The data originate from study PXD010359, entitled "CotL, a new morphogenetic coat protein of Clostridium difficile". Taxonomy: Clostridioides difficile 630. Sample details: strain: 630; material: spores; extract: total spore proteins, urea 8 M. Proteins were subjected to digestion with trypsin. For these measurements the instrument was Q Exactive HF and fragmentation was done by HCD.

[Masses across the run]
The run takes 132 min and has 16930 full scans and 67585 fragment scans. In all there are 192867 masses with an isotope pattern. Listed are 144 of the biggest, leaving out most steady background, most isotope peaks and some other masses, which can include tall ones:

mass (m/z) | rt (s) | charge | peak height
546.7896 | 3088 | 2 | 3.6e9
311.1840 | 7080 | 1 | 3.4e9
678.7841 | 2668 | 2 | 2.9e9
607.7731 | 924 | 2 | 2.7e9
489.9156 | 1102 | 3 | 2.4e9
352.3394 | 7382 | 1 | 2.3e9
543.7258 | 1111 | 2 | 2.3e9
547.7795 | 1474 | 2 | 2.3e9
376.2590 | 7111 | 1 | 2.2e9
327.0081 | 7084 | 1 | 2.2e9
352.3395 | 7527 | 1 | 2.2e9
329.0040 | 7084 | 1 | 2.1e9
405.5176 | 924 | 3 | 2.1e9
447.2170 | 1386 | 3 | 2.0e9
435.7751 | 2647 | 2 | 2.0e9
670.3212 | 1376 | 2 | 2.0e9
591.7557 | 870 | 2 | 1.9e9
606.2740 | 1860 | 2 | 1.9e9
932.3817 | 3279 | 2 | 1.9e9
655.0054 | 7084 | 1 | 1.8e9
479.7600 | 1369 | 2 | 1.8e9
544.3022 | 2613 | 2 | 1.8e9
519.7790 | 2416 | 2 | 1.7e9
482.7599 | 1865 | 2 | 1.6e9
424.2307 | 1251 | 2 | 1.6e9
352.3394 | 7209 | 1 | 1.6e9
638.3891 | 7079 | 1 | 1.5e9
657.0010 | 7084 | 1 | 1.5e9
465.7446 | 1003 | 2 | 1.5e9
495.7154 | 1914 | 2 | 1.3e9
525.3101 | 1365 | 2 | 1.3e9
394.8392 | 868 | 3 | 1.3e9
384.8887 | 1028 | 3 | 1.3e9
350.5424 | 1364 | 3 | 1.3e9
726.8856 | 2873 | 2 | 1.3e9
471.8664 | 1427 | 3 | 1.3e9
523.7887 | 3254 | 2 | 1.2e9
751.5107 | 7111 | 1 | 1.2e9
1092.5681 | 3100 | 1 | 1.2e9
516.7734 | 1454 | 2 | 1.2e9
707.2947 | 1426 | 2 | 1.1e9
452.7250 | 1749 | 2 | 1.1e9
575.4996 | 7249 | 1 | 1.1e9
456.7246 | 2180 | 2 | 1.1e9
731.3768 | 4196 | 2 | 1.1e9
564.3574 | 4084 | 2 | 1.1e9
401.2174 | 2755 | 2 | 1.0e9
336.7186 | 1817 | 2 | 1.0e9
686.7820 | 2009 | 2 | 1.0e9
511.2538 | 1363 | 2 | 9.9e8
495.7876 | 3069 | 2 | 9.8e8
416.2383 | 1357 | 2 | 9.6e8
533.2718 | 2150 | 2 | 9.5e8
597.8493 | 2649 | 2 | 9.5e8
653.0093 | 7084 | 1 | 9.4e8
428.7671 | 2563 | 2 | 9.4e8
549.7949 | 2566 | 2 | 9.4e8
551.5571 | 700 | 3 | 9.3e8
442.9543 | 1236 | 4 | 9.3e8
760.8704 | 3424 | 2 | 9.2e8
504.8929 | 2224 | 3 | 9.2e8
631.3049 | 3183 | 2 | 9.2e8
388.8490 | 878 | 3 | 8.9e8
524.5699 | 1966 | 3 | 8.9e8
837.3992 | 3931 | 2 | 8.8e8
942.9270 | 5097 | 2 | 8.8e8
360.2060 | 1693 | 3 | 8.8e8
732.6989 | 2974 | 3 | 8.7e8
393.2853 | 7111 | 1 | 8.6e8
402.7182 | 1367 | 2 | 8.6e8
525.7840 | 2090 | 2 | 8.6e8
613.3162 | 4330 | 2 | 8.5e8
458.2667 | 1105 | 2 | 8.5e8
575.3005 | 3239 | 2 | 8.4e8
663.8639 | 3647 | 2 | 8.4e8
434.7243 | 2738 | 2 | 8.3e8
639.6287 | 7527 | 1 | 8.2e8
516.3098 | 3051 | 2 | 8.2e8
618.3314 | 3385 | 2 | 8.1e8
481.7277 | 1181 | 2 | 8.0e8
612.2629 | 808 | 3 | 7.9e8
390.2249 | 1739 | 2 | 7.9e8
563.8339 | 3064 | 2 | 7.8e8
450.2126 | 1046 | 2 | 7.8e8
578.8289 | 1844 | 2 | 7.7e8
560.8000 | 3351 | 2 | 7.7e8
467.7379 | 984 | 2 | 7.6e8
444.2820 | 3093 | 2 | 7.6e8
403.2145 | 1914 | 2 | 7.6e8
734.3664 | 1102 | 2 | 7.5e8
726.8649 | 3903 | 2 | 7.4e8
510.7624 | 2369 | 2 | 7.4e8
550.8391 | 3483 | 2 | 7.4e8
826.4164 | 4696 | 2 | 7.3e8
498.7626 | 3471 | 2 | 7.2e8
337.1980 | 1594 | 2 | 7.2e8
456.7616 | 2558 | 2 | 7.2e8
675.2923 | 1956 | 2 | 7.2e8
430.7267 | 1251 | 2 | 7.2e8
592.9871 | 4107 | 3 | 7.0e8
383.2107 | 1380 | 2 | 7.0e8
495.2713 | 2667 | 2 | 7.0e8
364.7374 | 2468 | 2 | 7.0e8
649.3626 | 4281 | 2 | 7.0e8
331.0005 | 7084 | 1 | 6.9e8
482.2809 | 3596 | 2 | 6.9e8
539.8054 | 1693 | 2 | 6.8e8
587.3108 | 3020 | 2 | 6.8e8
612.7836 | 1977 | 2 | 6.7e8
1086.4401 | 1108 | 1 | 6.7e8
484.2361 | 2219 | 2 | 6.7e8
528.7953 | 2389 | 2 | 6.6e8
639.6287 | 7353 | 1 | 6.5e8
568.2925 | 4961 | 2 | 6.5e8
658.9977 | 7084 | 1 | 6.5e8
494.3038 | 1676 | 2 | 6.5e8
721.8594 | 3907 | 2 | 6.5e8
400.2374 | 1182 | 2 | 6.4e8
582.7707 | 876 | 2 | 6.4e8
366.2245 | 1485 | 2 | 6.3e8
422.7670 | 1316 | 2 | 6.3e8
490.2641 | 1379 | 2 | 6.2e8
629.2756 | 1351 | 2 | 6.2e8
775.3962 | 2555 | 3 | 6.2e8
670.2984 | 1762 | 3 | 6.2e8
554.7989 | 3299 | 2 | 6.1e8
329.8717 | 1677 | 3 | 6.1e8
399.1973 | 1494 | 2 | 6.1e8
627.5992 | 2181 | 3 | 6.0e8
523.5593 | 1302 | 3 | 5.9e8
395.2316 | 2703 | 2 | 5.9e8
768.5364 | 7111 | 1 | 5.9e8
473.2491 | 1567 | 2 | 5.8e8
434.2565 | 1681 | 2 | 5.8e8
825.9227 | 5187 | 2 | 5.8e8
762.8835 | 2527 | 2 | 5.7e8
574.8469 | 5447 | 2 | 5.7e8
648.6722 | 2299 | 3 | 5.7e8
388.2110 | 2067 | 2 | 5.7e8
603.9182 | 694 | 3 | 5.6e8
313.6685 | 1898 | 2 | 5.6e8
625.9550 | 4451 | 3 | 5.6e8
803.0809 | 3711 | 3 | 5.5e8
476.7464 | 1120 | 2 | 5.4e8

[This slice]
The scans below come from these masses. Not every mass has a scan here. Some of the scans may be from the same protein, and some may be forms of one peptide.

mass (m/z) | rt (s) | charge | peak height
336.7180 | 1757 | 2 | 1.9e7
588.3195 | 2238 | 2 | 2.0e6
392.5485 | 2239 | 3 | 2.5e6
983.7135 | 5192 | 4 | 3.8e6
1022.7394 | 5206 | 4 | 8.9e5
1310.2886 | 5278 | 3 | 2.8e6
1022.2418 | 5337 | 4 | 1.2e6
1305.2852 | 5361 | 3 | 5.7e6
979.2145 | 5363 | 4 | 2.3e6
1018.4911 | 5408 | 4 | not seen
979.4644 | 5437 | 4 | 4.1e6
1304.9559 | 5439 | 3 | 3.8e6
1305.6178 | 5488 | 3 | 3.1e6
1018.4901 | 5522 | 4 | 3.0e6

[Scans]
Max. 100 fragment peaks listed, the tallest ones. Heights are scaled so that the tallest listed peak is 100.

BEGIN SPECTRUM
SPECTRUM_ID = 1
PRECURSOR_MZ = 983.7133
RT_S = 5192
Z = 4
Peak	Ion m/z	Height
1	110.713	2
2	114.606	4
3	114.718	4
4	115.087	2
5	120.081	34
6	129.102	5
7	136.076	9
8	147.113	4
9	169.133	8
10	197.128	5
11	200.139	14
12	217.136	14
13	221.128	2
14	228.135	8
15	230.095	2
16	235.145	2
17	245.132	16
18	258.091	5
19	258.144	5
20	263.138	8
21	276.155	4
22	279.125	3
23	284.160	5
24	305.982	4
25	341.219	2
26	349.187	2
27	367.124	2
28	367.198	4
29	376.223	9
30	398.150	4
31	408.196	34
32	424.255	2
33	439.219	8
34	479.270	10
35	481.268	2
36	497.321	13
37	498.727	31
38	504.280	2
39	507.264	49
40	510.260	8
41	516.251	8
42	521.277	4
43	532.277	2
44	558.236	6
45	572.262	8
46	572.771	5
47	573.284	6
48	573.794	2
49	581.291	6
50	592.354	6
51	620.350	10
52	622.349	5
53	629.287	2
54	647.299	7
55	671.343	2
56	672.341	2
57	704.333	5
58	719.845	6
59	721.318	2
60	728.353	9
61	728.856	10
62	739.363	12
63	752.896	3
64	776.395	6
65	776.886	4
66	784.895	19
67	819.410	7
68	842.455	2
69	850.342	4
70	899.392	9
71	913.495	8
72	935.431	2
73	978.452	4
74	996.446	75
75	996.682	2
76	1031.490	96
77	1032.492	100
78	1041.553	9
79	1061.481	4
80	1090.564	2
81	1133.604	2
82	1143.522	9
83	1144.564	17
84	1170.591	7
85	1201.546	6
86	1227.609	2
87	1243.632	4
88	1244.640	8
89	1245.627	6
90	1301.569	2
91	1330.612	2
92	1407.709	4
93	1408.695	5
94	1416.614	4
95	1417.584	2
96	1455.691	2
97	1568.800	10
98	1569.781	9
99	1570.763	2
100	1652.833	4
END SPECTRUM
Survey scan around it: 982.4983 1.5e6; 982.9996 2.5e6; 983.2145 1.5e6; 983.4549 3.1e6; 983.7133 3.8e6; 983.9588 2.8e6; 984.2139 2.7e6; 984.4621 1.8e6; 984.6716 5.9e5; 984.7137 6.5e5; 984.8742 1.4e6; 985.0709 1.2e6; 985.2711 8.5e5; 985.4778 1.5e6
Peptide: NILRPM[+15.9949]TAQEGNNLPVSTFN[+0.9840]GIEDGTFPC[+57.0215]GTAAYEK via the M+2 peak
Probability correct: 0.85
Source protein: Pyruvate:ferredoxin oxidoreductase (pfo, Q183B6)
Fragment matches:
Imm-F: 120.081
y1-H2O: 129.102
Imm-Y: 136.076
y1: 147.113
a2: 200.139
b2: 228.135
y2-H2O: 258.144
y2: 276.155
int(PVS): 284.160
b3: 341.219
int(NLPV): 424.255
y3: 439.219
b4: 497.321
y9 2+: 498.727
y4: 510.260
b9 2+: 521.277
int(PVSTF): 532.277
int(PC[+57.0215]GTAA): 558.236
y10 2+: 572.262
y5: 581.291
b12 2+: 671.343
b13-NH3 2+: 719.845
b13 2+: 728.353
b13 2+ iso1: 728.856
y7: 739.363
b14-NH3 2+: 776.395
b14 2+: 784.895
b7: 842.455
y8: 899.392
b8: 913.495
y9: 996.446
b9: 1041.553
y10: 1143.522
b10: 1170.591
b11: 1227.609
y12: 1301.569
y13: 1416.614
b13: 1455.691
b14: 1568.800

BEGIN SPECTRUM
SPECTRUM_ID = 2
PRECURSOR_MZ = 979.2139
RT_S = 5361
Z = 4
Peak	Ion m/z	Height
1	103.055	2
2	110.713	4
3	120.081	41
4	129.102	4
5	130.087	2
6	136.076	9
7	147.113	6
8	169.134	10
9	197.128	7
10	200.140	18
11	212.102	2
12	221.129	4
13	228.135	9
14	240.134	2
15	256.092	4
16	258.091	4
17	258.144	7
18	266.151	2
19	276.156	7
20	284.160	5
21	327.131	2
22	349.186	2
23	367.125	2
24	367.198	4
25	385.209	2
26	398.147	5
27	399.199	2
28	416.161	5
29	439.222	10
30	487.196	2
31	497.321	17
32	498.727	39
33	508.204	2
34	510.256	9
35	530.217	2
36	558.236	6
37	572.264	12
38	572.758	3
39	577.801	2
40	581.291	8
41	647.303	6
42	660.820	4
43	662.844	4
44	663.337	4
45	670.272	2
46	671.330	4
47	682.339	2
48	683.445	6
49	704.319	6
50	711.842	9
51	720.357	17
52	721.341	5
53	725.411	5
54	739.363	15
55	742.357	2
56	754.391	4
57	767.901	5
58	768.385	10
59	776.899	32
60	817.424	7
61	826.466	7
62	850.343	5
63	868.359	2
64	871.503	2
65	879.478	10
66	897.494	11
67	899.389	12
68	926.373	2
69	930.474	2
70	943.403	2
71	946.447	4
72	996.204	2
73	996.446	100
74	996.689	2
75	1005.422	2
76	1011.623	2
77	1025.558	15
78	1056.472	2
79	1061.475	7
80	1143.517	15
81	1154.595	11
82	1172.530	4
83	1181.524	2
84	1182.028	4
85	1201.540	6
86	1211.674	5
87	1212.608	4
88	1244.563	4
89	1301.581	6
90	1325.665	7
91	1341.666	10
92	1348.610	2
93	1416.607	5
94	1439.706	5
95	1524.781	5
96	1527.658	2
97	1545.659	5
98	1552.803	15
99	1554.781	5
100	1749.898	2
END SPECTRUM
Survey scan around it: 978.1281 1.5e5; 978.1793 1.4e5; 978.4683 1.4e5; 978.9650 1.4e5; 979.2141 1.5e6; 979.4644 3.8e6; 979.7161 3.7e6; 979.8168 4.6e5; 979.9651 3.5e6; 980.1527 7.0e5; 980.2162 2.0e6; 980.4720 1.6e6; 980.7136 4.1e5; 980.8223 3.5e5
Peptide: NILRPMTAQEGNNLPVSTFN[+0.9840]GIEDGTFPC[+57.0215]GTAAYEK
Probability correct: 0.90
Source protein: Pyruvate:ferredoxin oxidoreductase (pfo, Q183B6)
Fragment matches:
Imm-F: 120.081
y1-H2O: 129.102
y1-NH3: 130.087
Imm-Y: 136.076
y1: 147.113
int(PV-CO): 169.134
int(PV): 197.128
a2: 200.140
b2: 228.135
int(PC[+57.0215]): 258.091
y2-H2O: 258.144
int(PVS-H2O): 266.151
y2: 276.156
int(PVS): 284.160
int(PVST): 385.209
int(GNNL): 399.199
int(PC[+57.0215]GT): 416.161
y3: 439.222
int(PC[+57.0215]GTA): 487.196
b4: 497.321
y9 2+: 498.727
y4: 510.256
int(PC[+57.0215]GTAA): 558.236
y10 2+: 572.264
b10 2+: 577.801
y5: 581.291
int(PVSTFN[+0.9840]): 647.303
b12 2+: 663.337
y6: 682.339
b13-NH3 2+: 711.842
b13 2+: 720.357
b6: 725.411
y7: 739.363
b14-H2O 2+: 767.901
b14-NH3 2+: 768.385
b14 2+: 776.899
b7: 826.466
b8-H2O: 879.478
b8: 897.494
y8: 899.389
y9: 996.446
b9: 1025.558
y10: 1143.517
b10: 1154.595
y22-H2O 2+: 1172.530
y22 2+: 1181.524
y22 2+ iso1: 1182.028
y11: 1244.563
y12: 1301.581
b12: 1325.665
y13: 1416.607
b13: 1439.706
y14-H2O: 1527.658
y14: 1545.659
b14: 1552.803

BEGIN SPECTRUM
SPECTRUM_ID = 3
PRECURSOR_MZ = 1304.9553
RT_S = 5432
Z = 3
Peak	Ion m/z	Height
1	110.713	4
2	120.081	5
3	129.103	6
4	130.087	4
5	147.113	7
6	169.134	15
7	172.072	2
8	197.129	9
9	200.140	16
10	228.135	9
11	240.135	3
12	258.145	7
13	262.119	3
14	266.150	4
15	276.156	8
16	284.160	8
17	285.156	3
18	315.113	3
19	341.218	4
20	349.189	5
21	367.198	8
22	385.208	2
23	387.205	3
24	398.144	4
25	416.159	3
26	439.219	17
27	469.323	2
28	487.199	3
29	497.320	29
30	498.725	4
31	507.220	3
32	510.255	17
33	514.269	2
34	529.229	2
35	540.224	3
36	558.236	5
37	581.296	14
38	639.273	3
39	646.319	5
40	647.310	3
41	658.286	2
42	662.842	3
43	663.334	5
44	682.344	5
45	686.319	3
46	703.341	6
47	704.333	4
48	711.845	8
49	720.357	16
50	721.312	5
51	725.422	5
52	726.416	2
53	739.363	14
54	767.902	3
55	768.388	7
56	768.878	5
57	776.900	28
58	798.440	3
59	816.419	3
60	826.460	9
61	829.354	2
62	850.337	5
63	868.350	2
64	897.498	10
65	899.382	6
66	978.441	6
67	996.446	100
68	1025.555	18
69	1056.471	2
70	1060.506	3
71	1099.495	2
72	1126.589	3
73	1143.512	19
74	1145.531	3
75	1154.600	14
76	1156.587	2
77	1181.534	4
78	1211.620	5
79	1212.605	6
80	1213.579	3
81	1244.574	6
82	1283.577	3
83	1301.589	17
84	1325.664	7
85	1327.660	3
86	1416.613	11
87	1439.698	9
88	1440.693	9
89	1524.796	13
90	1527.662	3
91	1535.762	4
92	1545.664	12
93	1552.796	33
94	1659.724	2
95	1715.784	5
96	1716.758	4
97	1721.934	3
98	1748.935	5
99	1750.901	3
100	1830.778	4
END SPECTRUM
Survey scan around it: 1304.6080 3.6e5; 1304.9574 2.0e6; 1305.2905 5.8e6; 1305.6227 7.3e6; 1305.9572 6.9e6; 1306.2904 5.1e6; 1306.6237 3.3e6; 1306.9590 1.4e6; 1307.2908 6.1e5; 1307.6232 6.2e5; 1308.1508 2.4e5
Compared with scan 2, this peptide measures about 0.98 Da lighter. Shared peaks include scan 2's y7, y9, y9 2+, y10, y11, y12, y13 and y14.
Peptide: NILRPMTAQEGNNLPVSTFNGIEDGTFPC[+57.0215]GTAAYEK
Probability correct: 0.99
Source protein: Pyruvate:ferredoxin oxidoreductase (pfo, Q183B6)
Fragment matches:
Imm-F: 120.081
y1-H2O: 129.103
y1-NH3: 130.087
y1: 147.113
int(PV-CO): 169.134
int(GN): 172.072
int(PV): 197.129
a2: 200.140
b2: 228.135
y2-H2O: 258.145
int(FN): 262.119
int(PVS-H2O): 266.150
y2: 276.156
int(PVS): 284.160
int(NGI): 285.156
int(PC[+57.0215]G): 315.113
b3: 341.218
int(PVST): 385.208
int(PC[+57.0215]GT): 416.159
y3: 439.219
a4: 469.323
int(PC[+57.0215]GTA): 487.199
b4: 497.320
y9 2+: 498.725
y4: 510.255
int(PC[+57.0215]GTAA): 558.236
y5: 581.296
int(PVSTFN): 646.319
int(PMTAQE): 658.286
b12 2+: 663.334
y6: 682.344
b13-NH3 2+: 711.845
b13 2+: 720.357
b6: 725.422
y7: 739.363
b14-H2O 2+: 767.902
b14-NH3 2+: 768.388
b14 2+: 776.900
b15-H2O 2+: 816.419
b7: 826.460
b8: 897.498
y9-H2O: 978.441
y9: 996.446
b9: 1025.555
y10: 1143.512
b10: 1154.600
b11: 1211.620
y11: 1244.574
y12-H2O: 1283.577
y12: 1301.589
b12: 1325.664
y13: 1416.613
b13: 1439.698
b13 iso1: 1440.693
a14: 1524.796
y14-H2O: 1527.662
b14-NH3: 1535.762
y14: 1545.664
b14: 1552.796

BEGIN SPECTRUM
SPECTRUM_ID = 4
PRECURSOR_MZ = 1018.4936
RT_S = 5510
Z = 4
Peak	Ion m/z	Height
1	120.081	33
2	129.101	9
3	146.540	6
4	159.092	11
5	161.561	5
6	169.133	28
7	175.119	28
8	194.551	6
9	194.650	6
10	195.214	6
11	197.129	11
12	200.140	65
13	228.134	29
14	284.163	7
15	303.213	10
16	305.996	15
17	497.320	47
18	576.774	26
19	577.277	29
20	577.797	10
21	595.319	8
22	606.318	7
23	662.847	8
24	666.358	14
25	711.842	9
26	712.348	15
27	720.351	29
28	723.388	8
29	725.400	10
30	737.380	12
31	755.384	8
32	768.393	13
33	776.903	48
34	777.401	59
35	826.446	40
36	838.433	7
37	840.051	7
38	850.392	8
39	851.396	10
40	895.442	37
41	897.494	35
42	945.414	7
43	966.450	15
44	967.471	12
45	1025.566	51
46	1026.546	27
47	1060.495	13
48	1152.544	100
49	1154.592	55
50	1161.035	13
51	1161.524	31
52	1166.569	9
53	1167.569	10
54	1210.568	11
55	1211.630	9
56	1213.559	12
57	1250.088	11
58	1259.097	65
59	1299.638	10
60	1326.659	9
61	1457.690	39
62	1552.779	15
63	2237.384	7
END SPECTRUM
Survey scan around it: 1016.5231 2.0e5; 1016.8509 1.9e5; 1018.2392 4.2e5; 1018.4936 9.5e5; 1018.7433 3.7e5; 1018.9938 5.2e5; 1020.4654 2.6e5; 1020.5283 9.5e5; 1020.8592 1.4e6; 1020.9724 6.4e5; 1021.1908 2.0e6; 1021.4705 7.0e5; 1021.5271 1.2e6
Peptide: NILRPMTAQEGNNLPVSTFNGIEDGTFPC[+57.0215]GTAAYEKR via the M+2 peak
Probability correct: 0.90
Lower-ranked matches: NILRPMTAQEGNNLPVSTFN[+0.9840]GIEDGTFPC[+57.0215]GTAAYEKR via the M+1 peak (0.10)
Either deamidation, or the instrument picked a heavier isotope.
Source protein: Pyruvate:ferredoxin oxidoreductase (pfo, Q183B6)
Fragment matches, assuming the first:
Imm-F: 120.081
int(PV-CO): 169.133
y1: 175.119
int(PV): 197.129
a2: 200.140
b2: 228.134
y2: 303.213
b4: 497.320
y10 2+: 576.774
y10 2+ iso1: 577.277
b10 2+: 577.797
y4: 595.319
b11 2+: 606.318
y5: 666.358
b13-NH3 2+: 711.842
b13-NH3 2+ iso1: 712.348
b13 2+: 720.351
b6: 725.400
y6: 737.380
b14-NH3 2+: 768.393
b14 2+: 776.903
b14 2+ iso1: 777.401
b7: 826.446
y7: 838.433
y15 2+: 851.396
b8: 897.494
b9: 1025.566
y10: 1152.544
b10: 1154.592
y21 2+: 1161.035
y22 2+: 1210.568
b11: 1211.630
y23-H2O 2+: 1250.088
y23 2+: 1259.097
y11: 1299.638
b25-NH3 2+: 1326.659
y13: 1457.690
b14: 1552.779

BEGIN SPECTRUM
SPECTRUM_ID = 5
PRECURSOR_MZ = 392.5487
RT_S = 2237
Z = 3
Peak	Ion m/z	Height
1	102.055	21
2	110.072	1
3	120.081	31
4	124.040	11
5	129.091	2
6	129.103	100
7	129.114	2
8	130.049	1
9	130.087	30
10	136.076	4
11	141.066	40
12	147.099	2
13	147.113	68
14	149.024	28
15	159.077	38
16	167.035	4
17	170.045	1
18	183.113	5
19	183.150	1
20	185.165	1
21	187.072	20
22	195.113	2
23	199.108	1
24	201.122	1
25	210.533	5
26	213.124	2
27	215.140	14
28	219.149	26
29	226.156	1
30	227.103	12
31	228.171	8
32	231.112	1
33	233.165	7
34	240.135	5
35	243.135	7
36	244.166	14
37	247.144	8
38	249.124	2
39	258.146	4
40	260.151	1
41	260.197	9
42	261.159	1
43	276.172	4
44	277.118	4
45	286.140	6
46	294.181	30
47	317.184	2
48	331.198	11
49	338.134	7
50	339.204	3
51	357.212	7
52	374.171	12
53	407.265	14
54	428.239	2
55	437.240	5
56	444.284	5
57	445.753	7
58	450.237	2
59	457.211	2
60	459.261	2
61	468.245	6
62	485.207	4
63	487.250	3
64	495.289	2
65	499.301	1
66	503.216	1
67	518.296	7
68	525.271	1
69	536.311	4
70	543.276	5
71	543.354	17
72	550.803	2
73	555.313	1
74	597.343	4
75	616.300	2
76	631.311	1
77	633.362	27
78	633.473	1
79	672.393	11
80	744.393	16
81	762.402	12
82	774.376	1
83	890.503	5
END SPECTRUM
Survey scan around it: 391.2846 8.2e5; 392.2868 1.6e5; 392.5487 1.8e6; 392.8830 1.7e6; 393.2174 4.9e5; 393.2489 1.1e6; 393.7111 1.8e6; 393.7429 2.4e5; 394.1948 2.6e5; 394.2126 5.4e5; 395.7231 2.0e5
Peptide: GEVKEPEFIK
Probability correct: 0.99
Source protein: Pyruvate:ferredoxin oxidoreductase (pfo, Q183B6)
Fragment matches:
Imm-E: 102.055
Imm-F: 120.081
y1-H2O: 129.103
y1-NH3: 130.087
y1: 147.113
a2: 159.077
b2: 187.072
b4-NH3 2+: 199.108
a3: 258.146
y2: 260.197
b3: 286.140
y5 2+: 317.184
int(EVK-H2O): 339.204
int(EVK): 357.212
int(PEF): 374.171
y3: 407.265
y7-NH3 2+: 437.240
y7 2+: 445.753
y8 2+: 495.289
int(EPEF): 503.216
y4-H2O: 518.296
b5-H2O: 525.271
y4: 536.311
b5: 543.276
y9-H2O 2+: 550.803
y5: 633.362
y6-H2O: 744.393
y6: 762.402
y7: 890.503

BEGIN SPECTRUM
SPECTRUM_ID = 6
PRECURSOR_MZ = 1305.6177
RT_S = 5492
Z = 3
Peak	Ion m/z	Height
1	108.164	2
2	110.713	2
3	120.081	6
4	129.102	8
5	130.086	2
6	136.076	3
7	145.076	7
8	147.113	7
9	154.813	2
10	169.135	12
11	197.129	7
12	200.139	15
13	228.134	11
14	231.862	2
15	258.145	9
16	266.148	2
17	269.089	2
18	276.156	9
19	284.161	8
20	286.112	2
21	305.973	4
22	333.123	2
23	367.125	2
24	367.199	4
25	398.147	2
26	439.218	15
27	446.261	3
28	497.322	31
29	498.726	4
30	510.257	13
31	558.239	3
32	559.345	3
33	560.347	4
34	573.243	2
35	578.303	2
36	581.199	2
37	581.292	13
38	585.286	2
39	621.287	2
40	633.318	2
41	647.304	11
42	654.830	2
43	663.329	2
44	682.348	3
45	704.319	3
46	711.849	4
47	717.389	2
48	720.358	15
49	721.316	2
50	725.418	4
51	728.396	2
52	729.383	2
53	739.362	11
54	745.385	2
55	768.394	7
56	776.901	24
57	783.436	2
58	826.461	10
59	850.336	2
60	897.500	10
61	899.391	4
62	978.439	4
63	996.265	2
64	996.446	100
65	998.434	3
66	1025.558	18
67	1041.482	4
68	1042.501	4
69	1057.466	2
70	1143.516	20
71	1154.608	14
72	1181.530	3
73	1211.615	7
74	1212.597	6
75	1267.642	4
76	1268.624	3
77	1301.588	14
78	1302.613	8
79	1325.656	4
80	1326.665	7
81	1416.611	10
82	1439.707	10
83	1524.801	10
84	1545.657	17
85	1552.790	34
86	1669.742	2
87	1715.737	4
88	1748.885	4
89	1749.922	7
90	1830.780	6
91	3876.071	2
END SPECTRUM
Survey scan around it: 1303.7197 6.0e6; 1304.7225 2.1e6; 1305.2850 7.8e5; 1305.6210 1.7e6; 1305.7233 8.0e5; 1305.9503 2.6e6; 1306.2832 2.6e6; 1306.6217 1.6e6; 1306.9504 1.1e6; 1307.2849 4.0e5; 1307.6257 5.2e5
Peptide: NILRPMTAQEGNNLPVSTFN[+0.9840]GIEDGTFPC[+57.0215]GTAAYEK via the M+1 peak
Probability correct: 0.90
Source protein: Pyruvate:ferredoxin oxidoreductase (pfo, Q183B6)
Fragment matches:
Imm-F: 120.081
y1-H2O: 129.102
y1-NH3: 130.086
Imm-Y: 136.076
y1: 147.113
int(PV-CO): 169.135
int(PV): 197.129
a2: 200.139
b2: 228.134
y2-H2O: 258.145
int(PVS-H2O): 266.148
y2: 276.156
int(PVS): 284.161
y3: 439.218
b4: 497.322
y9 2+: 498.726
y4: 510.257
y5: 581.292
int(PVSTFN[+0.9840]): 647.304
b12-NH3 2+: 654.830
b12 2+: 663.329
y6: 682.348
b13-NH3 2+: 711.849
b13 2+: 720.358
b6: 725.418
y7: 739.362
b14-NH3 2+: 768.394
b14 2+: 776.901
b7: 826.461
b8: 897.500
y8: 899.391
y9-H2O: 978.439
y9: 996.446
b9: 1025.558
y10: 1143.516
b10: 1154.608
y22 2+: 1181.530
b11: 1211.615
y12: 1301.588
b12: 1325.656
b12 iso1: 1326.665
y13: 1416.611
b13: 1439.707
a14: 1524.801
y14: 1545.657
b14: 1552.790
y16: 1715.737
y17: 1830.780

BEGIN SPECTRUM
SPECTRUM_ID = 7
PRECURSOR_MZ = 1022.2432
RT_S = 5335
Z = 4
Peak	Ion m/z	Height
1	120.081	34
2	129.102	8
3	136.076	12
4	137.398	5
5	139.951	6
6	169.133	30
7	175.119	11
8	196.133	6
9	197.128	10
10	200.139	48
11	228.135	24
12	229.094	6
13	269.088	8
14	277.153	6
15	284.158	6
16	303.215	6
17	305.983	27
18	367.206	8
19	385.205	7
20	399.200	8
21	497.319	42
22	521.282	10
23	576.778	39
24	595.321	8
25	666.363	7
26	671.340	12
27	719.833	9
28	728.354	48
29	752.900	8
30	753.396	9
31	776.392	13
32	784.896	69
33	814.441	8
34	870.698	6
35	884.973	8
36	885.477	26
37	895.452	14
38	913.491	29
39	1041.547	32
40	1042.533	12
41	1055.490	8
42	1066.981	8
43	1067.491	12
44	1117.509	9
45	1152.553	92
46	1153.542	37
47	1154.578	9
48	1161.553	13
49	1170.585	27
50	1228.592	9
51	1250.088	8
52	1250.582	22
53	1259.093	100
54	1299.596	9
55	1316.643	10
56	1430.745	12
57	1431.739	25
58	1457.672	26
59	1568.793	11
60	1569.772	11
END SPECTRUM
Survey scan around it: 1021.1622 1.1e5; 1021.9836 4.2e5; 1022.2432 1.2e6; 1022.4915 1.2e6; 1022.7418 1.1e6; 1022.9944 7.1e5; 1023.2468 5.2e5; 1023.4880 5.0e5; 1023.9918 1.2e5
Peptide: NILRPM[+15.9949]TAQEGNNLPVSTFNGIEDGTFPC[+57.0215]GTAAYEKR via the M+1 peak
Probability correct: 0.98
Source protein: Pyruvate:ferredoxin oxidoreductase (pfo, Q183B6)
Fragment matches:
Imm-F: 120.081
Imm-Y: 136.076
int(PV-CO): 169.133
y1: 175.119
int(PV): 197.128
a2: 200.139
b2: 228.135
int(NN): 229.094
int(PVS): 284.158
y2: 303.215
int(GNNL): 399.200
b4: 497.319
b9 2+: 521.282
y10 2+: 576.778
y4: 595.321
y5: 666.363
b12 2+: 671.340
b13-NH3 2+: 719.833
b13 2+: 728.354
b14-NH3 2+: 776.392
b14 2+: 784.896
y8: 895.452
b8: 913.491
b9: 1041.547
y9: 1055.490
y19 2+: 1066.981
y19 2+ iso1: 1067.491
y20 2+: 1117.509
y10: 1152.553
b10: 1170.585
y23-H2O 2+: 1250.088
y23-NH3 2+: 1250.582
y23 2+: 1259.093
y11: 1299.596
y13: 1457.672
b14: 1568.793

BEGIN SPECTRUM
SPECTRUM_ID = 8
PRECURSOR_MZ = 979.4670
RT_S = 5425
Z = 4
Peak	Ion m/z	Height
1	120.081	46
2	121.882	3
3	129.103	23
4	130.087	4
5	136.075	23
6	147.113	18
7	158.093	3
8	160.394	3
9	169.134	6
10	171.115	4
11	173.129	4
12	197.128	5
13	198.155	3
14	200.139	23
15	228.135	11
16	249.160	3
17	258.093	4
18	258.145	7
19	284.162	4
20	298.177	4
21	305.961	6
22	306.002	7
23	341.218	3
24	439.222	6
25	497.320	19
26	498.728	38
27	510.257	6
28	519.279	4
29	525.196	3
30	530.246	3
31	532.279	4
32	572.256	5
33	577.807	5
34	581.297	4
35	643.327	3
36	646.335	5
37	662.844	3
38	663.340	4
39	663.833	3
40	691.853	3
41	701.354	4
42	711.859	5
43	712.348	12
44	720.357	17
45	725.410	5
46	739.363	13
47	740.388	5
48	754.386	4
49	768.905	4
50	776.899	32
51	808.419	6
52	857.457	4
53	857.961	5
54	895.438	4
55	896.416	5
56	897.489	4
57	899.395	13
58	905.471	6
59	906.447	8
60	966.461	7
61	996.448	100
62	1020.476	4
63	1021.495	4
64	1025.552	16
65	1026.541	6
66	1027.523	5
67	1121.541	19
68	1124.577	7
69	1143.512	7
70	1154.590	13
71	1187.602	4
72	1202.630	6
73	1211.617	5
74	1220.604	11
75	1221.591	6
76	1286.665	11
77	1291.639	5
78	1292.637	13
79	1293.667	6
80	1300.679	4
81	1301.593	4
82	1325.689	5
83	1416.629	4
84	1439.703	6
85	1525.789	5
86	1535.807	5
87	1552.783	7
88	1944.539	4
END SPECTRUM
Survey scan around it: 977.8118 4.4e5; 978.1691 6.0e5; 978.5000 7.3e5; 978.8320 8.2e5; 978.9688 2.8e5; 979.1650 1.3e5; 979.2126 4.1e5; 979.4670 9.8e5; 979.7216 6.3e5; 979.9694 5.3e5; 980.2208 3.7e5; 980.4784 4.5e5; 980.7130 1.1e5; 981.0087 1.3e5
Peptide: NILRPMTAQEGNNLPVSTFN[+0.9840]GIEDGTFPC[+57.0215]GTAAYEK via the M+1 peak
Probability correct: 0.70
Lower-ranked matches: NILRPMTAQEGNNLPVSTFNGIEDGTFPC[+57.0215]GTAAYEK via the M+2 peak (0.20)
Either deamidation, or the instrument picked a heavier isotope.
Source protein: Pyruvate:ferredoxin oxidoreductase (pfo, Q183B6)
Fragment matches, assuming the first:
Imm-F: 120.081
y1-H2O: 129.103
y1-NH3: 130.087
Imm-Y: 136.075
y1: 147.113
int(PV-CO): 169.134
int(GI): 171.115
int(PV): 197.128
a2: 200.139
b2: 228.135
b4 2+: 249.160
int(PC[+57.0215]): 258.093
y2-H2O: 258.145
int(PVS): 284.162
b3: 341.218
y3: 439.222
b4: 497.320
y9 2+: 498.728
y4: 510.257
int(PVSTF): 532.279
y10 2+: 572.256
b10 2+: 577.807
y5: 581.297
b12 2+: 663.340
b13 2+: 720.357
b6: 725.410
y7: 739.363
b14 2+: 776.899
b8: 897.489
y8: 899.395
y9: 996.448
b9: 1025.552
y10: 1143.512
b10: 1154.590
b11: 1211.617
y12: 1301.593
b12: 1325.689
y13: 1416.629
b13: 1439.703
b14: 1552.783

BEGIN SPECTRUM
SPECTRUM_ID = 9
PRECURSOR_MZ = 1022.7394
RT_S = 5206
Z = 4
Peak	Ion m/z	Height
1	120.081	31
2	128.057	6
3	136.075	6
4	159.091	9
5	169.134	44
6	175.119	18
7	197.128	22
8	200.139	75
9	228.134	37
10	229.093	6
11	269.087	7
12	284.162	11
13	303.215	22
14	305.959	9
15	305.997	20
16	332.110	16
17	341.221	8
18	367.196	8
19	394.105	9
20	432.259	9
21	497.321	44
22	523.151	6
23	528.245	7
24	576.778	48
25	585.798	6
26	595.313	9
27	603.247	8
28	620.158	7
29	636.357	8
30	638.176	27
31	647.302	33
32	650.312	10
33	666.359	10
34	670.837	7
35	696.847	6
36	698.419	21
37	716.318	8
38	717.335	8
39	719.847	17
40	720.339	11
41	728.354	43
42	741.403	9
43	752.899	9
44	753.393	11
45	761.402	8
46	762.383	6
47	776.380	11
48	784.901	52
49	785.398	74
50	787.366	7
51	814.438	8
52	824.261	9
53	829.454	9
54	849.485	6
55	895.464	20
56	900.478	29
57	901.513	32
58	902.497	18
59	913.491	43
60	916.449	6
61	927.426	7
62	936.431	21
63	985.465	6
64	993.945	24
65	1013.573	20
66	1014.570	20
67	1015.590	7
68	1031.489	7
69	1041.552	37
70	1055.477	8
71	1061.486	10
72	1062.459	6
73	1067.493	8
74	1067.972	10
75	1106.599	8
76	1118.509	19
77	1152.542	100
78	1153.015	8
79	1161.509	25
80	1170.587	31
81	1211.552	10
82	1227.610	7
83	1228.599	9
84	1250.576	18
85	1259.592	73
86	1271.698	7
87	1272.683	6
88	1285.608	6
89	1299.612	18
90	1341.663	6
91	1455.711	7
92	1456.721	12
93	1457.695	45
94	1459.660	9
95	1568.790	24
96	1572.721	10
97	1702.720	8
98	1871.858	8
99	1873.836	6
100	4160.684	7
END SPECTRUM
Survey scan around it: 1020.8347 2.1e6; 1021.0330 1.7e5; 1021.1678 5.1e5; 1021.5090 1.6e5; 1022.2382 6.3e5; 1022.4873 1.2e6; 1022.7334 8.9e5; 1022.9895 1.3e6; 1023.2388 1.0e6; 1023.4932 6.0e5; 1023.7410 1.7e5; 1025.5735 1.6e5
Peptide: NILRPM[+15.9949]TAQEGNNLPVSTFN[+0.9840]GIEDGTFPC[+57.0215]GTAAYEKR via the M+2 peak
Probability correct: 0.90
Source protein: Pyruvate:ferredoxin oxidoreductase (pfo, Q183B6)
Fragment matches:
Imm-F: 120.081
Imm-Y: 136.075
int(PV-CO): 169.134
y1: 175.119
int(PV): 197.128
a2: 200.139
b2: 228.134
int(NN): 229.093
int(PVS): 284.162
y2: 303.215
b3: 341.221
y3: 432.259
b4: 497.321
y9 2+: 528.245
y10 2+: 576.778
b10 2+: 585.798
y4: 595.313
int(PVSTFN[+0.9840]): 647.302
y11 2+: 650.312
y5: 666.359
b13-NH3 2+: 719.847
y13-H2O 2+: 720.339
b13 2+: 728.354
b6: 741.403
b14-NH3 2+: 776.380
b14 2+: 784.901
b14 2+ iso1: 785.398
y8: 895.464
b8: 913.491
y17-H2O 2+: 927.426
y17 2+: 936.431
y18 2+: 993.945
b9: 1041.552
y9: 1055.477
y19 2+: 1067.493
b10-CH4SO: 1106.599
y10: 1152.542
y21-NH3 2+: 1153.015
y21 2+: 1161.509
b10: 1170.587
b11: 1227.610
y23-H2O 2+: 1250.576
y23 2+: 1259.592
y11: 1299.612
b12: 1341.663
b13: 1455.711
b13 iso1: 1456.721
y13: 1457.695
b14: 1568.790
y14: 1572.721
y17: 1871.858

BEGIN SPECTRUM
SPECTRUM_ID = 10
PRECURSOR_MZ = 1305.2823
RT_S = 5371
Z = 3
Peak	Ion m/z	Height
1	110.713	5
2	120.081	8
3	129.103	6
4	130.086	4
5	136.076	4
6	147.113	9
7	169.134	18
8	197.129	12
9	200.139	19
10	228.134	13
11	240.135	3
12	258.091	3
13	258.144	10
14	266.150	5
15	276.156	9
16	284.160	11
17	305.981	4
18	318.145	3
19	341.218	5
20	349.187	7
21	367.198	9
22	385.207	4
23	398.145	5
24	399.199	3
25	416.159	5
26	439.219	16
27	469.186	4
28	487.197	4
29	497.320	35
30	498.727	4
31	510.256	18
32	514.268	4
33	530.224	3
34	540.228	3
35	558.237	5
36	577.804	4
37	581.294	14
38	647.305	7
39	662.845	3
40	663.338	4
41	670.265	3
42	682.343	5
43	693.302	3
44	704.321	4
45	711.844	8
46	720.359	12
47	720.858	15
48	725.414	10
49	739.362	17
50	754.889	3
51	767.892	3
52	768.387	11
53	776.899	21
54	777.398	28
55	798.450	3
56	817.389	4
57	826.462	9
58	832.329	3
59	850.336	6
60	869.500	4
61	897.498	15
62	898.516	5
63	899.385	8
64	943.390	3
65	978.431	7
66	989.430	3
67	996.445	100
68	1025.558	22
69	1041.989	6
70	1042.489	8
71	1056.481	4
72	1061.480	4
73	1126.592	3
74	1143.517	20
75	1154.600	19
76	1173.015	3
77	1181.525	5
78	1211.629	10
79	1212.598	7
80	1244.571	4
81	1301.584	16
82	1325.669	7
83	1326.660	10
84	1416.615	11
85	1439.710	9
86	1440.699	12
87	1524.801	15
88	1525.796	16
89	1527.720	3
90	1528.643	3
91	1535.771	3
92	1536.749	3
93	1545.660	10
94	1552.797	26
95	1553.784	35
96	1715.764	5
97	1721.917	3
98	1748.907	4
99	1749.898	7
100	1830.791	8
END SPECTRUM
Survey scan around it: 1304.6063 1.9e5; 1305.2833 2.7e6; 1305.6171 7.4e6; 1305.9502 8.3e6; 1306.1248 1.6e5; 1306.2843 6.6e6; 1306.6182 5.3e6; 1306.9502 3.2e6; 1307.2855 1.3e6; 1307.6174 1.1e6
The same neutral mass as scan 2, at another charge and at about the same time. The peaks in common include that scan's y9, y9 2+, y10, y11, y12, y13, y14 and y22 2+.
Peptide: NILRPMTAQEGNNLPVSTFN[+0.9840]GIEDGTFPC[+57.0215]GTAAYEK
Probability correct: 0.99
Source protein: Pyruvate:ferredoxin oxidoreductase (pfo, Q183B6)
Fragment matches:
Imm-F: 120.081
y1-H2O: 129.103
y1-NH3: 130.086
Imm-Y: 136.076
y1: 147.113
int(PV-CO): 169.134
int(PV): 197.129
a2: 200.139
b2: 228.134
int(PC[+57.0215]): 258.091
y2-H2O: 258.144
int(PVS-H2O): 266.150
y2: 276.156
int(PVS): 284.160
b3: 341.218
int(PVST): 385.207
int(GNNL): 399.199
int(PC[+57.0215]GT): 416.159
y3: 439.219
int(PC[+57.0215]GTA): 487.197
b4: 497.320
y9 2+: 498.727
y4: 510.256
int(PC[+57.0215]GTAA): 558.237
b10 2+: 577.804
y5: 581.294
int(PVSTFN[+0.9840]): 647.305
b12 2+: 663.338
y6: 682.343
b13-NH3 2+: 711.844
b13 2+: 720.359
b13 2+ iso1: 720.858
b6: 725.414
y7: 739.362
b14-H2O 2+: 767.892
b14-NH3 2+: 768.387
b14 2+: 776.899
b14 2+ iso1: 777.398
b7: 826.462
a8: 869.500
b8: 897.498
y8: 899.385
y9-H2O: 978.431
y18 2+: 989.430
y9: 996.445
b9: 1025.558
y10: 1143.517
b10: 1154.600
y22-NH3 2+: 1173.015
y22 2+: 1181.525
b11: 1211.629
y11: 1244.571
y12: 1301.584
b12: 1325.669
y13: 1416.615
b13: 1439.710
a14: 1524.801
a14 iso1: 1525.796
b14-NH3: 1535.771
y14: 1545.660
b14: 1552.797
y16: 1715.764
b16: 1748.907
b16 iso1: 1749.898
y17: 1830.791

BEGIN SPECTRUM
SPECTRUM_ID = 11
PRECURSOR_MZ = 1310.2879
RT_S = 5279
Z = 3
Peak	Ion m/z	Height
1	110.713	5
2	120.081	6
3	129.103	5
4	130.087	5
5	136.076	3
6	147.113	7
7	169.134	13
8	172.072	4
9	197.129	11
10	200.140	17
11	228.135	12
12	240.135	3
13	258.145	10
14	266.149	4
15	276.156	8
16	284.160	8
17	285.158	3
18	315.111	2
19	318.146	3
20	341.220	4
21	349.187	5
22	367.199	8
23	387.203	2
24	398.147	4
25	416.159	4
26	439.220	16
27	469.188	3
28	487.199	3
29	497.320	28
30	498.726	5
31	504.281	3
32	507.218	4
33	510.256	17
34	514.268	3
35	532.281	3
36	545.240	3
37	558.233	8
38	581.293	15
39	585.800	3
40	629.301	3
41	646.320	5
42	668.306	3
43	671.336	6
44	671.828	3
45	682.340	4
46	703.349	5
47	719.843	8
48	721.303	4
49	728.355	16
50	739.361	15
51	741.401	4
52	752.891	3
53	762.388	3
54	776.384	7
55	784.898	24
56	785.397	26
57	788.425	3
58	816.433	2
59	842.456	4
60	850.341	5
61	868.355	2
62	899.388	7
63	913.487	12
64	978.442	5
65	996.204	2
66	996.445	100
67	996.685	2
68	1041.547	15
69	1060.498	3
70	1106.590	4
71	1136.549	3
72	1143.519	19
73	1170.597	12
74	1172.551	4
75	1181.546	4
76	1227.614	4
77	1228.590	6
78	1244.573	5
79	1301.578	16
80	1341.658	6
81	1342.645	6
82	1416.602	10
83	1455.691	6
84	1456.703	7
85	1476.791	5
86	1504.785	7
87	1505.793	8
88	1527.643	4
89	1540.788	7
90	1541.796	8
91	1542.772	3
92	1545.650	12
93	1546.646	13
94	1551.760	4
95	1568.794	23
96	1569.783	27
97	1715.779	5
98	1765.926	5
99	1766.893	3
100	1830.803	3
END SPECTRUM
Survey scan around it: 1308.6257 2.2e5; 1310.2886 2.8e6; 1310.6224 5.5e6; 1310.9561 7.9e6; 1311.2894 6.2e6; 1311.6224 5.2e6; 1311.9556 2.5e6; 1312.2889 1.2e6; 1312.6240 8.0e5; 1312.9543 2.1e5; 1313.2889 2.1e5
Against scan 3, the neutral mass is about 16.00 Da heavier. Shared peaks include scan 3's y7, y9, y9 2+, y10, y11, y12, y13 and y14. Moved by the same mass: that scan's b7 to 842.456, b8 to 913.487, b9 to 1041.547, b10 to 1170.597, b11 to 1227.614.
Peptide: NILRPM[+15.9949]TAQEGNNLPVSTFNGIEDGTFPC[+57.0215]GTAAYEK
Probability correct: 0.99
Source protein: Pyruvate:ferredoxin oxidoreductase (pfo, Q183B6)
Fragment matches:
Imm-F: 120.081
y1-H2O: 129.103
y1-NH3: 130.087
Imm-Y: 136.076
y1: 147.113
int(PV-CO): 169.134
int(GN): 172.072
int(PV): 197.129
a2: 200.140
b2: 228.135
y2-H2O: 258.145
int(PVS-H2O): 266.149
y2: 276.156
int(PVS): 284.160
int(NGI): 285.158
int(PC[+57.0215]G): 315.111
b3: 341.220
int(PC[+57.0215]GT): 416.159
y3: 439.220
int(PC[+57.0215]GTA): 487.199
b4: 497.320
y9 2+: 498.726
y4: 510.256
int(PVSTF): 532.281
int(PM[+15.9949]TAQ): 545.240
int(PC[+57.0215]GTAA): 558.233
y5: 581.293
b10 2+: 585.800
int(PVSTFN): 646.320
b12 2+: 671.336
y6: 682.340
b13-NH3 2+: 719.843
b13 2+: 728.355
y7: 739.361
b6: 741.401
b14-NH3 2+: 776.384
b14 2+: 784.898
b14 2+ iso1: 785.397
b7: 842.456
y8: 899.388
b8: 913.487
y9-H2O: 978.442
y9: 996.445
b9: 1041.547
b10-CH4SO: 1106.590
y10: 1143.519
b10: 1170.597
b11: 1227.614
y23-H2O 2+: 1228.590
y11: 1244.573
y12: 1301.578
b12: 1341.658
y13: 1416.602
b13: 1455.691
b13 iso1: 1456.703
b14-CH4SO: 1504.785
b14-CH4SO iso1: 1505.793
y14-H2O: 1527.643
a14: 1540.788
a14 iso1: 1541.796
y14: 1545.650
y14 iso1: 1546.646
b14-NH3: 1551.760
b14: 1568.794
y16: 1715.779

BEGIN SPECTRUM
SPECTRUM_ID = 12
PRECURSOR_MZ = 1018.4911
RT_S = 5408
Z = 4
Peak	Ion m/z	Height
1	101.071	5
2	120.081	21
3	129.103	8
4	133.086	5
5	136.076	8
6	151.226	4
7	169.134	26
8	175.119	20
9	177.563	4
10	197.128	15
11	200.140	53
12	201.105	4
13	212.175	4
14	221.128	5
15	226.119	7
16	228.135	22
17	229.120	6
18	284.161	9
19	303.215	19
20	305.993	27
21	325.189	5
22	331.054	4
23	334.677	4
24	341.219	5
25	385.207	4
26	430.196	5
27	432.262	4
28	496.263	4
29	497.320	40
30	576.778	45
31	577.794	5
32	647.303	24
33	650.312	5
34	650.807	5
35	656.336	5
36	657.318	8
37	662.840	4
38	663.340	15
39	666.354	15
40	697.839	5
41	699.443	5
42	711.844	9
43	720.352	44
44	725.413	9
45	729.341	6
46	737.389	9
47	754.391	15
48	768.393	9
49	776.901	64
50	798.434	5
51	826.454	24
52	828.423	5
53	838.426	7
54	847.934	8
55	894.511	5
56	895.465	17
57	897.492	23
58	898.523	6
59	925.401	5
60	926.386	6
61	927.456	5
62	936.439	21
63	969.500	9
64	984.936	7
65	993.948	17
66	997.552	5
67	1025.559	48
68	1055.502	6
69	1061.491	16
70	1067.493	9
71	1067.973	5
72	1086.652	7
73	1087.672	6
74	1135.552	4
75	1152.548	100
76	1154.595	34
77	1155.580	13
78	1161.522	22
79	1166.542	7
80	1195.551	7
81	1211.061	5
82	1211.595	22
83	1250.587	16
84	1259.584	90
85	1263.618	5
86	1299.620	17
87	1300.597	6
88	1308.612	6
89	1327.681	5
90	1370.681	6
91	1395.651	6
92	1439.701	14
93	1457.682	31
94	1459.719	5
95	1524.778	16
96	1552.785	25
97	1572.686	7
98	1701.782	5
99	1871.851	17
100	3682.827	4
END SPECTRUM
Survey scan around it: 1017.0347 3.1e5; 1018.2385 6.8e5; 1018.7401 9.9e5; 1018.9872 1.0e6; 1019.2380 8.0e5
Peptide: NILRPMTAQEGNNLPVSTFN[+0.9840]GIEDGTFPC[+57.0215]GTAAYEKR via the M+1 peak
Probability correct: 0.90
Source protein: Pyruvate:ferredoxin oxidoreductase (pfo, Q183B6)
Fragment matches:
Imm-Q: 101.071
Imm-F: 120.081
Imm-Y: 136.076
int(PV-CO): 169.134
y1: 175.119
int(PV): 197.128
a2: 200.140
b2: 228.135
int(PVS): 284.161
y2: 303.215
int(NLP): 325.189
b3: 341.219
int(PVST): 385.207
int(TAQE): 430.196
y3: 432.262
b4: 497.320
y10 2+: 576.778
b10 2+: 577.794
int(PVSTFN[+0.9840]): 647.303
y11 2+: 650.312
b12 2+: 663.340
y5: 666.354
b13-NH3 2+: 711.844
b13 2+: 720.352
b6: 725.413
y13 2+: 729.341
y6: 737.389
b14-NH3 2+: 768.393
b14 2+: 776.901
b7: 826.454
y7: 838.426
y8: 895.465
b8: 897.492
y17 2+: 936.439
y18-H2O 2+: 984.936
y18 2+: 993.948
b9: 1025.559
y9: 1055.502
y19 2+: 1067.493
y10: 1152.548
b10: 1154.595
y21 2+: 1161.522
y22 2+: 1211.061
y23-H2O 2+: 1250.587
y23 2+: 1259.584
y11: 1299.620
b12-NH3: 1308.612
b13: 1439.701
y13: 1457.682
b27 2+: 1459.719
b14: 1552.785
y14: 1572.686
y15: 1701.782
y17: 1871.851

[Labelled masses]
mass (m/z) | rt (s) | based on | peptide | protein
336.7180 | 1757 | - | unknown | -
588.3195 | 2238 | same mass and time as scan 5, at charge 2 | GEVKEPEFIK | pfo
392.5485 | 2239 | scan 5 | GEVKEPEFIK | pfo
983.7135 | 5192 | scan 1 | NILRPM[+15.9949]TAQEGNNLPVSTFN[+0.9840]GIEDGTFPC[+57.0215]GTAAYEK via the M+2 peak | pfo
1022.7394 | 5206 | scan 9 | NILRPM[+15.9949]TAQEGNNLPVSTFN[+0.9840]GIEDGTFPC[+57.0215]GTAAYEKR via the M+2 peak | pfo
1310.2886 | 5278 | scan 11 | NILRPM[+15.9949]TAQEGNNLPVSTFNGIEDGTFPC[+57.0215]GTAAYEK | pfo
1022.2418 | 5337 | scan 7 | NILRPM[+15.9949]TAQEGNNLPVSTFNGIEDGTFPC[+57.0215]GTAAYEKR via the M+1 peak | pfo
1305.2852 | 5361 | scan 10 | NILRPMTAQEGNNLPVSTFN[+0.9840]GIEDGTFPC[+57.0215]GTAAYEK | pfo
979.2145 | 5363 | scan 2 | NILRPMTAQEGNNLPVSTFN[+0.9840]GIEDGTFPC[+57.0215]GTAAYEK | pfo
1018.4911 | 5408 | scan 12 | NILRPMTAQEGNNLPVSTFN[+0.9840]GIEDGTFPC[+57.0215]GTAAYEKR via the M+1 peak | pfo
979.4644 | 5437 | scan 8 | NILRPMTAQEGNNLPVSTFN[+0.9840]GIEDGTFPC[+57.0215]GTAAYEK via the M+1 peak (uncertain) | pfo
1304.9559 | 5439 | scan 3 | NILRPMTAQEGNNLPVSTFNGIEDGTFPC[+57.0215]GTAAYEK | pfo
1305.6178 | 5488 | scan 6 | NILRPMTAQEGNNLPVSTFN[+0.9840]GIEDGTFPC[+57.0215]GTAAYEK via the M+1 peak | pfo
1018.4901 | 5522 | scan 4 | NILRPMTAQEGNNLPVSTFNGIEDGTFPC[+57.0215]GTAAYEKR via the M+2 peak | pfo

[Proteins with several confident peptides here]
- Scans 1, 2, 3, 4, 5, 6, 7, 8, 9, 10, 11 and 12: 3 peptides of Pyruvate:ferredoxin oxidoreductase (pfo, Q183B6). These scans cover residues 629-675 of its 1179 residues.